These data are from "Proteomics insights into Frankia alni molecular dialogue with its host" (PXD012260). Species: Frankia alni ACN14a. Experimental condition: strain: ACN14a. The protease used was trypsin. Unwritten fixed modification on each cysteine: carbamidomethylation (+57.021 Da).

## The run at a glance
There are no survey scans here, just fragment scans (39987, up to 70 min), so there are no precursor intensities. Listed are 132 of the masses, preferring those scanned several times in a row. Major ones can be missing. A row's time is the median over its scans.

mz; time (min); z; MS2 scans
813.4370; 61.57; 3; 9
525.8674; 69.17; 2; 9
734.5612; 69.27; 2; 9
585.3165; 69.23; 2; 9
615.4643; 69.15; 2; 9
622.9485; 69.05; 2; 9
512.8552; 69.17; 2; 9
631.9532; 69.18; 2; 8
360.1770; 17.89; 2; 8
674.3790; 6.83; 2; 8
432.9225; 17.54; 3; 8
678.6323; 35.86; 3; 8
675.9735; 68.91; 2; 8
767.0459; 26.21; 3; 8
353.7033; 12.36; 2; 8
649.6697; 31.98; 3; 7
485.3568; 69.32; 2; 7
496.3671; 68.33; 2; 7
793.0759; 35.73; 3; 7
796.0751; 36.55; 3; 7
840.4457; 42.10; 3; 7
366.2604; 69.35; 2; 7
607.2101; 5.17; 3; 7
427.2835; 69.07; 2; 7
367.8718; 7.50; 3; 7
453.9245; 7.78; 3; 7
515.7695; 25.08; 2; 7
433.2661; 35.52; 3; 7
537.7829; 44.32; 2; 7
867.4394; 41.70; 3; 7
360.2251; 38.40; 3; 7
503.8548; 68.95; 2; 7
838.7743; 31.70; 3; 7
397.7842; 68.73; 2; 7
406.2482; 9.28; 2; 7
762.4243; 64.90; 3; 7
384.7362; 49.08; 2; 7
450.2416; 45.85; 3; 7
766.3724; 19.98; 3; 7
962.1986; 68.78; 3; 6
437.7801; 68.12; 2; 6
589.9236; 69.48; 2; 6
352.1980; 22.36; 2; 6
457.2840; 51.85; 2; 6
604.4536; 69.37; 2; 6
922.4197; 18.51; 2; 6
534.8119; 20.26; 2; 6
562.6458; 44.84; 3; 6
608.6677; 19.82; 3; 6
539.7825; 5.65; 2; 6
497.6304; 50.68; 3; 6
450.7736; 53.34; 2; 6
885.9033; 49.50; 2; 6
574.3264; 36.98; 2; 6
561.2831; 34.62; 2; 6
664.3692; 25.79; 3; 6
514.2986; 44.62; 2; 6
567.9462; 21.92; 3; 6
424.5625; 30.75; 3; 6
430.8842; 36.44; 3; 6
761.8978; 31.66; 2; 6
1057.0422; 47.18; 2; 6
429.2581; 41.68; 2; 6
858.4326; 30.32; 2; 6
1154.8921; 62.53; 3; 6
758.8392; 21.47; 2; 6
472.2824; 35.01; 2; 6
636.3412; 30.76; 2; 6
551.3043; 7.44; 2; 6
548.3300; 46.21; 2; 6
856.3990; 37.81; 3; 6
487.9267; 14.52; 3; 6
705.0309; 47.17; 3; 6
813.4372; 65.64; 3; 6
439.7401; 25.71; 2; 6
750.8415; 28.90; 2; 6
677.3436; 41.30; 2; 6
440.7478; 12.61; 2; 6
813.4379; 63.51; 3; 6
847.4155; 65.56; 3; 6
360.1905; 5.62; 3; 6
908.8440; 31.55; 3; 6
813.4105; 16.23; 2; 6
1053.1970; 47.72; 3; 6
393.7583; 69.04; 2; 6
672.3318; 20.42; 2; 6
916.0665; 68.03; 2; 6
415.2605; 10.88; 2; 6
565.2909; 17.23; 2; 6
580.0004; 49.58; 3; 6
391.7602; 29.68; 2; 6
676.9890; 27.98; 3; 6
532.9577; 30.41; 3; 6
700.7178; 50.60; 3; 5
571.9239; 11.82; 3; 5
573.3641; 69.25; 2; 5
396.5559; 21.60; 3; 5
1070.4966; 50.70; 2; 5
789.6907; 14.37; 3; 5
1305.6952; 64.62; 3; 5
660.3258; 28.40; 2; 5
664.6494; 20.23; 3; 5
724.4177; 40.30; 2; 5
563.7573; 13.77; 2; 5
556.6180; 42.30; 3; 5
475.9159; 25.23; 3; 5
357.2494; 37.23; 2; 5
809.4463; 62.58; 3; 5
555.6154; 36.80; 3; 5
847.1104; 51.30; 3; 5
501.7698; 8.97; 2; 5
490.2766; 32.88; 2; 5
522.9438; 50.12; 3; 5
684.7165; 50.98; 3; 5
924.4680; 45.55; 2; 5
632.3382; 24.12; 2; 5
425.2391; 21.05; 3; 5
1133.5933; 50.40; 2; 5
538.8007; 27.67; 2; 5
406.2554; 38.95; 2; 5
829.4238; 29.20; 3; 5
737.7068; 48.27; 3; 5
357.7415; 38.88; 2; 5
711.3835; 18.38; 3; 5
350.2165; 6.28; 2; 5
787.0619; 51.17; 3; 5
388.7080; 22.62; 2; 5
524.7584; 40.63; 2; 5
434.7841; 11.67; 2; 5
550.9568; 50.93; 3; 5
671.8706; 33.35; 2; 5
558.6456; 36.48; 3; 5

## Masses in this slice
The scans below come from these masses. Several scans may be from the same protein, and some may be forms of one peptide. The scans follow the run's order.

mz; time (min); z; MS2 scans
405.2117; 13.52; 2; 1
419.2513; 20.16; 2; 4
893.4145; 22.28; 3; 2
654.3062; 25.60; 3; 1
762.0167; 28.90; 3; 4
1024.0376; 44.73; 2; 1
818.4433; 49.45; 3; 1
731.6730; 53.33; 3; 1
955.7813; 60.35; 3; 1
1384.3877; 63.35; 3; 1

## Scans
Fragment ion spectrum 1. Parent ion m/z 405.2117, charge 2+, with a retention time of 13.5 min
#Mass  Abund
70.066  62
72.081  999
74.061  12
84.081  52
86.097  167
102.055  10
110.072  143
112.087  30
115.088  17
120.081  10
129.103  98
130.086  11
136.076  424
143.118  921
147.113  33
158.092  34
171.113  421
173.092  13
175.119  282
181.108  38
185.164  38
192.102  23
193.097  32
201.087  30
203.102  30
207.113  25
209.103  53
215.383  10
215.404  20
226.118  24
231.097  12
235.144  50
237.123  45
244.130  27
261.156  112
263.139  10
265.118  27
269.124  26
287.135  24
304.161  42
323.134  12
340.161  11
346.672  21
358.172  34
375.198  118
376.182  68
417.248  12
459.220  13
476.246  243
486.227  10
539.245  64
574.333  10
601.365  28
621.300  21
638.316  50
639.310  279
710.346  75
Best candidate: VAYTAER, very high
From: Metallo-phosphos-hydrolase (FRAAL2313, Q0RNC7)
Labelled peaks:
V immonium: 72.08
T immonium: 74.06
E immonium: 102.06
R-NH3 immonium: 112.09
Y immonium: 136.08
a2: 143.12
y1-NH3: 158.09
b2: 171.11
int(TA): 173.09
y1: 175.12
int(AE): 201.09
int(YT-CO): 237.12
int(YT): 265.12
y2-NH3: 287.14
y2: 304.16
y6-H2O^2: 346.67
y3-NH3: 358.17
y3: 375.20
y4-NH3: 459.22
y4: 476.25
y5-H2O: 621.30
y5: 639.31
y6: 710.35

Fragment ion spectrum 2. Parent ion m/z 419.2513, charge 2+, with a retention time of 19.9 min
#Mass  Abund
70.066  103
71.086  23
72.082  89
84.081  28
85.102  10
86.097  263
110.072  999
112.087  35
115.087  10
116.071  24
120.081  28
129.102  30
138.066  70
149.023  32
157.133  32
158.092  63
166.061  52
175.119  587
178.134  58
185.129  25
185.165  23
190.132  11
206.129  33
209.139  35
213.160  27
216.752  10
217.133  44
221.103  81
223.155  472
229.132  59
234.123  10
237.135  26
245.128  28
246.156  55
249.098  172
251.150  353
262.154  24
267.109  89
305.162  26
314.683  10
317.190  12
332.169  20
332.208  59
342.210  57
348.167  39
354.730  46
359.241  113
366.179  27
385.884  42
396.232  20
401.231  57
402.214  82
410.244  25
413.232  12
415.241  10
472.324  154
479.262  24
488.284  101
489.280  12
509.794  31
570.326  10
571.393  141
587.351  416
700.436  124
Best candidate: HLVEIAR, very high
From: Metallo-phosphos-hydrolase (FRAAL2313, Q0RNC7)
Labelled peaks:
V immonium: 72.08
L/I immonium: 86.10
H immonium: 110.07
R-NH3 immonium: 112.09
int(IA-CO): 157.13
y1-NH3: 158.09
y1: 175.12
int(IA): 185.13
int(LV-CO): 185.17
int(LV): 213.16
a2: 223.16
y2-NH3: 229.13
y2: 246.16
b2: 251.15
b3-H2O: 332.21
y3-NH3: 342.21
y3: 359.24
prec-H2O^2: 410.24
b4: 479.26
y4: 488.28
y5-NH3: 570.33
y5: 587.35
y6: 700.44

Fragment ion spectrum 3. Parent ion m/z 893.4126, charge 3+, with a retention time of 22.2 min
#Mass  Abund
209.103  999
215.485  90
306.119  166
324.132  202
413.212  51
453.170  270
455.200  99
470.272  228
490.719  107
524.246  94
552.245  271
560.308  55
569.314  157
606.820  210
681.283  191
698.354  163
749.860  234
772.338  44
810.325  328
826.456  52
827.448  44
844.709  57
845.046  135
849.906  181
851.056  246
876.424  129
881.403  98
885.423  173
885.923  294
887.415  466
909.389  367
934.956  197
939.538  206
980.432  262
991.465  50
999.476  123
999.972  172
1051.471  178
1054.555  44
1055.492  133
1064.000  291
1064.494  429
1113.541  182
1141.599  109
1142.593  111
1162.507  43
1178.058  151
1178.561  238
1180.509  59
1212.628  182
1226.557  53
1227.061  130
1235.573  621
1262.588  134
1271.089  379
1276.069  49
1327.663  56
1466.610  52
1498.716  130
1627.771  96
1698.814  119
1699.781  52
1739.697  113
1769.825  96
Best candidate: HADEVEEVAAEGNDASDLKERHEK, very high
From: Prokaryotic ubiquitin-like protein Pup (pup, Q0RLT9)
Labelled peaks:
b2: 209.10
b3-H2O: 306.12
b3: 324.13
y3: 413.21
b4: 453.17
b8^2: 455.20
y7^2: 470.27
b9^2: 490.72
a5: 524.25
b5: 552.25
y4: 569.31
y10^2: 606.82
b6: 681.28
y5: 698.35
y13^2: 749.86
b7: 810.33
y6: 826.46
y15^2: 849.91
y16-H2O^2: 876.42
a8: 881.40
y16^2: 885.42
y16^2+i: 885.92
prec-H2O^3: 887.42
b8: 909.39
y17^2: 934.96
y7: 939.54
b9: 980.43
y18^2: 999.48
y18^2+i: 999.97
b10: 1051.47
y8: 1054.56
y19-NH3^2: 1055.49
y19^2: 1064.00
y19^2+i: 1064.49
y20^2: 1113.54
y9: 1141.60
y9+i: 1142.59
b11-H2O: 1162.51
y21^2: 1178.06
y21^2+i: 1178.56
b11: 1180.51
y10: 1212.63
y22-H2O^2: 1226.56
y22-NH3^2: 1227.06
y22^2: 1235.57
y23-NH3^2: 1262.59
y23^2: 1271.09
y11: 1327.66
b14: 1466.61
y13: 1498.72
y14: 1627.77
y15: 1698.81
b17: 1739.70
y16: 1769.83

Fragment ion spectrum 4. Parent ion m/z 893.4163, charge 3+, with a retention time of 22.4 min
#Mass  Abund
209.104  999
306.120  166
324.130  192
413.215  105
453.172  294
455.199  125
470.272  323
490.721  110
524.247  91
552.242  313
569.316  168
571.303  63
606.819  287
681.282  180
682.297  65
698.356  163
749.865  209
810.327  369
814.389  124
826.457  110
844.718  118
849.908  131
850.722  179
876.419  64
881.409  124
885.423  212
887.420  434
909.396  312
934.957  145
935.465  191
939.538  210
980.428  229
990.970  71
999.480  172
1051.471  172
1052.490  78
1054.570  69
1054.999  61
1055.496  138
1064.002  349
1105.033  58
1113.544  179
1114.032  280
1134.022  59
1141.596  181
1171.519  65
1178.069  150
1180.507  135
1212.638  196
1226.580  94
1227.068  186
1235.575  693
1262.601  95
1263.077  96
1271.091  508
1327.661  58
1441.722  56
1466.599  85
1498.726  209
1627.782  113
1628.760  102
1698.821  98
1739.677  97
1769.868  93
The same precursor as scan 3 and at about the same time. Shared peaks include that scan's y16^2, y17^2, y18^2, y19^2, y20^2, y21^2, y22^2 and y23^2.
Best candidate: HADEVEEVAAEGNDASDLKERHEK, very high
From: Prokaryotic ubiquitin-like protein Pup (pup, Q0RLT9)
Labelled peaks:
b2: 209.10
b3-H2O: 306.12
b3: 324.13
y3: 413.22
b4: 453.17
b8^2: 455.20
y7^2: 470.27
b9^2: 490.72
a5: 524.25
b5: 552.24
y4: 569.32
y9^2: 571.30
y10^2: 606.82
b6: 681.28
y5: 698.36
y13^2: 749.87
b7: 810.33
y14^2: 814.39
y6: 826.46
y15^2: 849.91
y16-H2O^2: 876.42
y16^2: 885.42
prec-H2O^3: 887.42
b8: 909.40
y17^2: 934.96
y17^2+i: 935.47
y7: 939.54
b9: 980.43
y18-NH3^2: 990.97
y18^2: 999.48
b10: 1051.47
y8: 1054.57
y19-H2O^2: 1055.00
y19-NH3^2: 1055.50
y19^2: 1064.00
y20-NH3^2: 1105.03
y20^2: 1113.54
y9: 1141.60
y21^2: 1178.07
b11: 1180.51
y10: 1212.64
y22-H2O^2: 1226.58
y22-NH3^2: 1227.07
y22^2: 1235.58
y23^2: 1271.09
y11: 1327.66
y12: 1441.72
b14: 1466.60
y13: 1498.73
y14: 1627.78
y15: 1698.82

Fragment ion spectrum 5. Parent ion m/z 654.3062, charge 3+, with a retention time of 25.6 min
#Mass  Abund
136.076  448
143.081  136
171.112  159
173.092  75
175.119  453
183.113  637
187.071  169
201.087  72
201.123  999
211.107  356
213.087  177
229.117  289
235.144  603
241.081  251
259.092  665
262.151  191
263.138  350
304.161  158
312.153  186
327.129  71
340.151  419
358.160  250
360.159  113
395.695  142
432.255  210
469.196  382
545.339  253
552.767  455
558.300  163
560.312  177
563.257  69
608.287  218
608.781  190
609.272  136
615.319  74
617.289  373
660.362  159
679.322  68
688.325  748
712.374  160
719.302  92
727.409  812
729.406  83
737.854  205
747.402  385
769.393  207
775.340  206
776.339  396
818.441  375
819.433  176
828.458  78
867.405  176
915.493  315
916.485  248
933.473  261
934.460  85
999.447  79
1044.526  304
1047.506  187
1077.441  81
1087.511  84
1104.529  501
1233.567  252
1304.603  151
Best candidate: EVEEVAAEGNDASDLKER, very high
From: Prokaryotic ubiquitin-like protein Pup (pup, Q0RLT9)
Labelled peaks:
int(AA): 143.08
int(VA): 171.11
int(AE-CO): 173.09
y1: 175.12
int(EG): 187.07
int(AE): 201.09
a2: 201.12
b2-H2O: 211.11
b2: 229.12
int(EE-H2O): 241.08
int(EE): 259.09
y2: 304.16
b3-H2O: 340.15
b3: 358.16
y3: 432.26
b4-H2O: 469.20
y4: 545.34
y10^2: 552.77
y11-H2O^2: 608.29
y11-NH3^2: 608.78
y11^2: 617.29
y5: 660.36
y13-H2O^2: 679.32
y13^2: 688.33
y14^2: 737.85
y6: 747.40
y7: 818.44
y8: 933.47
y9: 1047.51
y10-NH3: 1087.51
y10: 1104.53
y11: 1233.57
y12: 1304.60

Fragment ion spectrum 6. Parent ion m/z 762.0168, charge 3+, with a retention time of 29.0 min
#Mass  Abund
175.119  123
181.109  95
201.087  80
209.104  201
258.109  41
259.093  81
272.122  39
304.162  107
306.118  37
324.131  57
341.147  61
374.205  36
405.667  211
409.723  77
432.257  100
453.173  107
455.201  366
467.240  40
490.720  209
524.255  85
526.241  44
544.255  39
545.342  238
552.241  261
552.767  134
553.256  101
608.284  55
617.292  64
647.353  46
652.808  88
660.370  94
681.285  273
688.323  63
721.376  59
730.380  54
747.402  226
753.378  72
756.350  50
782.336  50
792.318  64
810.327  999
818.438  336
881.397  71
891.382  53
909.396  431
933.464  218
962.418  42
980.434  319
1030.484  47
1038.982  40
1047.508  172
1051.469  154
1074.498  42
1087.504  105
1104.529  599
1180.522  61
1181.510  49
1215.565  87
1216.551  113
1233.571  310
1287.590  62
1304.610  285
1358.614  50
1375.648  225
Compared with scan 5, this peptide measures about 323.13 Da heavier. The peaks in common include that scan's y8, y9, y10, y10^2, y11, y11^2, y12 and y13^2. Shifted by that mass: that scan's b2 to 552.24 (b5 here), b3 to 681.29 (b6 here).
Best candidate: HADEVEEVAAEGNDASDLKER, very high
From: Prokaryotic ubiquitin-like protein Pup (pup, Q0RLT9)
Labelled peaks:
y1: 175.12
a2: 181.11
int(AE): 201.09
b2: 209.10
int(AEG): 258.11
int(EE): 259.09
int(AAE): 272.12
y2: 304.16
b3-H2O: 306.12
b3: 324.13
b6^2: 341.15
y6^2: 374.21
b7^2: 405.67
y7^2: 409.72
y3: 432.26
b4: 453.17
b8^2: 455.20
y8^2: 467.24
b9^2: 490.72
y9^2: 524.26
b10^2: 526.24
y10-NH3^2: 544.26
y4: 545.34
b5: 552.24
y10^2: 552.77
y11-H2O^2: 608.28
y11^2: 617.29
y12^2: 652.81
y5: 660.37
b6: 681.29
y13^2: 688.32
y6-NH3: 730.38
y6: 747.40
a7: 782.34
b7-H2O: 792.32
b7: 810.33
y7: 818.44
a8: 881.40
b8-H2O: 891.38
b8: 909.40
y8: 933.46
b9-H2O: 962.42
b9: 980.43
y9-NH3: 1030.48
y9: 1047.51
b10: 1051.47
y10-NH3: 1087.50
y10: 1104.53
b11: 1180.52
y11-H2O: 1215.57
y11-NH3: 1216.55
y11: 1233.57
y12-NH3: 1287.59
y12: 1304.61
y13-NH3: 1358.61
y13: 1375.65

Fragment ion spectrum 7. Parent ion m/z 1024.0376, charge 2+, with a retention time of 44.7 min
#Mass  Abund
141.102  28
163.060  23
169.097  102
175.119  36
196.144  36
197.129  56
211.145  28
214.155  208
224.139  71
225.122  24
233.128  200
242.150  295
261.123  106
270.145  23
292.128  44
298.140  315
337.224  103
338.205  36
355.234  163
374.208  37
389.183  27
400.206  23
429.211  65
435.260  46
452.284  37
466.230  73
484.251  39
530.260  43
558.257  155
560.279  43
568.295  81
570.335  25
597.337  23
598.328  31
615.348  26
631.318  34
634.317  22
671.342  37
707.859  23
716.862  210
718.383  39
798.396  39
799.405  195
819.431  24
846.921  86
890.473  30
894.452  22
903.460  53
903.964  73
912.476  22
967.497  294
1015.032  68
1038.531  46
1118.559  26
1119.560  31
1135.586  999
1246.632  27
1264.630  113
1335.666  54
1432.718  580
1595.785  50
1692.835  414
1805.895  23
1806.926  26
Best candidate: QILPYPAEPAPAPAAGAQER, very high
From: Metallo-phosphos-hydrolase (FRAAL2313, Q0RNC7)
Labelled peaks:
int(PA-CO): 141.10
int(PA): 169.10
y1: 175.12
int(LP): 211.15
a2: 214.16
b2-H2O: 224.14
b2-NH3: 225.12
int(PY-CO): 233.13
b2: 242.15
int(PY): 261.12
int(PAE): 298.14
b3-H2O: 337.22
b3-NH3: 338.21
b3: 355.23
int(LPY): 374.21
int(PYPA): 429.21
b4-NH3: 435.26
b4: 452.28
int(PAEPA): 466.23
y10^2: 484.25
int(PYPAE): 558.26
y5: 560.28
y12^2: 568.30
b5-H2O: 597.34
b5-NH3: 598.33
b5: 615.35
y6: 631.32
y15-H2O^2: 707.86
y15^2: 716.86
y16^2: 798.40
y8: 799.41
y17^2: 846.92
y18-H2O^2: 894.45
y18^2: 903.46
y18^2+i: 903.96
b8: 912.48
y10: 967.50
prec-H2O^2: 1015.03
y11: 1038.53
y12-NH3: 1118.56
y12-NH3+i: 1119.56
y12: 1135.59
y13: 1264.63
y14: 1335.67
y15: 1432.72
y16: 1595.79
y17: 1692.84

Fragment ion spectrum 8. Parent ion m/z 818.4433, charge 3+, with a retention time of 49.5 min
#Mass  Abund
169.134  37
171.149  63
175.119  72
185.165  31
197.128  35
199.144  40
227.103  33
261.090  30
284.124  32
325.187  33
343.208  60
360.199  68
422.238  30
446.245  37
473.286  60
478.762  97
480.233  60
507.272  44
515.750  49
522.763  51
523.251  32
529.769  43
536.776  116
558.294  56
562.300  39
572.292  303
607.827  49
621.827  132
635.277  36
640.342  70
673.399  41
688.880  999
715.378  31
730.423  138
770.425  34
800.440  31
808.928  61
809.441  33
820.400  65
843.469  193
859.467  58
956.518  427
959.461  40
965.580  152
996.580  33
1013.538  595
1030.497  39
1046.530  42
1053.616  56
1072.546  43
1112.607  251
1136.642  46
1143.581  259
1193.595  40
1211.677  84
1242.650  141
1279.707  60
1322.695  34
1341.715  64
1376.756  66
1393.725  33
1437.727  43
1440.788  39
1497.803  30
Best candidate: LAPEHGDVPVGAVVVGPEGTVLGAGR, high
From: tRNA-specific adenosine deaminase (tadA, Q0RSZ4)
Labelled peaks:
int(VP-CO): 169.13
int(VV-CO): 171.15
y1: 175.12
int(VP): 197.13
int(VV): 199.14
int(PE): 227.10
int(GPE): 284.12
int(PVGA): 325.19
y4: 360.20
y5: 473.29
y10^2: 478.76
y11^2: 507.27
b11^2: 536.78
b12^2: 572.29
b13^2: 621.83
int(PEHGDV): 635.28
y7: 673.40
y8: 730.42
y9: 859.47
y10: 956.52
y11: 1013.54
b11: 1072.55
y12: 1112.61
b12: 1143.58
y13: 1211.68
b13: 1242.65
b14: 1341.72
b15: 1440.79
b16: 1497.80

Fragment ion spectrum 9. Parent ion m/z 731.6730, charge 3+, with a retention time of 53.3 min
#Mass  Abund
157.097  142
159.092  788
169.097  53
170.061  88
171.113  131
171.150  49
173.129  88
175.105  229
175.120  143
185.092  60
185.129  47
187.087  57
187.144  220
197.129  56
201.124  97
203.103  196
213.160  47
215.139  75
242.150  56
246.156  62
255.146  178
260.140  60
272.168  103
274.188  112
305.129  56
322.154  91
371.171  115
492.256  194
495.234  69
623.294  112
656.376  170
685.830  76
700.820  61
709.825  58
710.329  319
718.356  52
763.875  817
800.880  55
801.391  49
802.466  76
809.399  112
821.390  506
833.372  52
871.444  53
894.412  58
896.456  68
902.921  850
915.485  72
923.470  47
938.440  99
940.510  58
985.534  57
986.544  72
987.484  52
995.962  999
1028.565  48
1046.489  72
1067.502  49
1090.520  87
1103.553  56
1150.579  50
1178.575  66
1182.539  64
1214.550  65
Best candidate: TTWYDGVRFEEVSMGYPR, very high
From: Metallo-phosphos-hydrolase (FRAAL2313, Q0RNC7)
Labelled peaks:
int(GV): 157.10
W immonium: 159.09
y1: 175.12
b2-H2O: 185.09
b2: 203.10
y2-NH3: 255.15
b3-H2O: 371.17
y4: 492.26
y5: 623.29
y11^2: 685.83
y6: 710.33
y13^2: 763.88
y7: 809.40
y14^2: 821.39
y15-NH3^2: 894.41
y15^2: 902.92
y8: 938.44
y16^2: 995.96
y17^2: 1046.49
y10: 1214.55

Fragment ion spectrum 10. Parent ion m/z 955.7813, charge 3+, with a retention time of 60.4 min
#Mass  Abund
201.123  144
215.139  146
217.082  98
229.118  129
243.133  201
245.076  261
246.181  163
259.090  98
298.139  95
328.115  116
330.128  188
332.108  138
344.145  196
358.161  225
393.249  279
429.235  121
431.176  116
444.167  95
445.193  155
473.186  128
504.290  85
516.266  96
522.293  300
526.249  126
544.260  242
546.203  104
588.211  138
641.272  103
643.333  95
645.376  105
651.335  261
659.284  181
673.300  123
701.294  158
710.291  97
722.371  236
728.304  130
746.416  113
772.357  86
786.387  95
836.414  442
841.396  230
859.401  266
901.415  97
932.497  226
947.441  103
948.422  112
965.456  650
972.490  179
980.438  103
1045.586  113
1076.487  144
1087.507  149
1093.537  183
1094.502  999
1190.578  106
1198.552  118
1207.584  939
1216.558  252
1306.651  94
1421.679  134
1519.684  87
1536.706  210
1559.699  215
Best candidate: LSEDVDSLLDEIDDVLEENAEEFVK, very high
From: Prokaryotic ubiquitin-like protein Pup (pup, Q0RLT9)
Labelled peaks:
b2: 201.12
int(EI-CO): 215.14
int(SE): 217.08
int(LD): 229.12
int(EI): 243.13
int(ED): 245.08
y2: 246.18
int(EE): 259.09
int(DVD): 330.13
int(SED): 332.11
int(EDV): 344.15
int(LDE): 358.16
y3: 393.25
int(DSLL): 429.24
int(SEDV): 431.18
b4: 445.19
int(DEID): 473.19
a5: 516.27
y4: 522.29
b5-H2O: 526.25
b5: 544.26
b6-H2O: 641.27
y5: 651.34
b6: 659.28
y6: 722.37
b7-H2O: 728.30
y7: 836.41
b8-H2O: 841.40
b8: 859.40
y16^2: 947.44
y8-NH3: 948.42
y8: 965.46
b9: 972.49
y9-H2O: 1076.49
b10: 1087.51
y9: 1094.50
b11-H2O: 1198.55
y10: 1207.58
b11: 1216.56
y11: 1306.65
y12: 1421.68
y13-NH3: 1519.68
y13: 1536.71
b14: 1559.70
Looks chimeric with: AEIDHWIDLPDDVQTALWTAAATVGR (3+), giving y8 746.42, y9 932.50, y10 1045.59, b9 1093.54, b10 1190.58

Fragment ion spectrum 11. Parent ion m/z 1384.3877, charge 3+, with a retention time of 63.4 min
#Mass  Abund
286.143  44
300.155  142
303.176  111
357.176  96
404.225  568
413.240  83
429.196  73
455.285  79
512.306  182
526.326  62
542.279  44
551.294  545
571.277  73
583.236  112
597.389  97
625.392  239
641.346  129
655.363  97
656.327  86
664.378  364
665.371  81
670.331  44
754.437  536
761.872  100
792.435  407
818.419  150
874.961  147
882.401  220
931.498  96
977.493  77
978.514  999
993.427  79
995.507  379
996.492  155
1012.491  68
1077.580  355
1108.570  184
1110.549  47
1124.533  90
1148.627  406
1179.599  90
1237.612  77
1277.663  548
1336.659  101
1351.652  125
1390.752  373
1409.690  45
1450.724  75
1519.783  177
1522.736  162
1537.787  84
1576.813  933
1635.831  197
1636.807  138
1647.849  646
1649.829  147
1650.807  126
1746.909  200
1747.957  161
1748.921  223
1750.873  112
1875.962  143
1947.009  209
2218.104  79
Best candidate: LIVEGIEPGSPEDWLILAGDVAEVAGEIEAVWQLFTQR selected as M+1, very high
From: Metallo-phosphos-hydrolase (FRAAL2313, Q0RNC7)
Labelled peaks:
int(EGI): 300.16
y2: 303.18
int(LAGD): 357.18
y3: 404.23
int(IEAV): 413.24
int(EGIE): 429.20
b4: 455.29
b5: 512.31
y4: 551.29
int(PGSPED): 583.24
b6: 625.39
y5: 664.38
b7: 754.44
y6: 792.44
y7: 978.51
y8: 1077.58
y9: 1148.63
y10: 1277.66
b13: 1336.66
y11: 1390.75
y12: 1519.78
b14: 1522.74
y13: 1576.81
b15: 1635.83
y14: 1647.85
y15: 1746.91
b16: 1748.92
y16: 1875.96
y17: 1947.01
y20: 2218.10

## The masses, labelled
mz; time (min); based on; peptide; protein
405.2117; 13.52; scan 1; VAYTAER; Metallo-phosphos-hydrolase (Q0RNC7)
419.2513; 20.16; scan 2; HLVEIAR; Metallo-phosphos-hydrolase (Q0RNC7)
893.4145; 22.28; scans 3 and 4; HADEVEEVAAEGNDASDLKERHEK; pup
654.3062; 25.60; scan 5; EVEEVAAEGNDASDLKER; pup
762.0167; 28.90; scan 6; HADEVEEVAAEGNDASDLKER; pup
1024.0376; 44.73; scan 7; QILPYPAEPAPAPAAGAQER; Metallo-phosphos-hydrolase (Q0RNC7)
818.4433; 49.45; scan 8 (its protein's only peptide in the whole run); LAPEHGDVPVGAVVVGPEGTVLGAGR; tadA (rests on one peptide)
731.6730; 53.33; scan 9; TTWYDGVRFEEVSMGYPR; Metallo-phosphos-hydrolase (Q0RNC7)
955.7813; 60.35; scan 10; LSEDVDSLLDEIDDVLEENAEEFVK; pup
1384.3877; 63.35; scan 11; LIVEGIEPGSPEDWLILAGDVAEVAGEIEAVWQLFTQR selected as M+1; Metallo-phosphos-hydrolase (Q0RNC7)

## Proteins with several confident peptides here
- Scans 1, 2, 7, 9 and 11: 5 peptides of Metallo-phosphos-hydrolase (FRAAL2313, Q0RNC7). These scans cover residues 25-62, 93-99, 177-183, 245-262 and 279-298 of its 307 residues.
- Scans 3, 4, 5, 6 and 10: 4 peptides of Prokaryotic ubiquitin-like protein Pup (pup, Q0RLT9). These scans cover residues 16-64 of its 72 residues.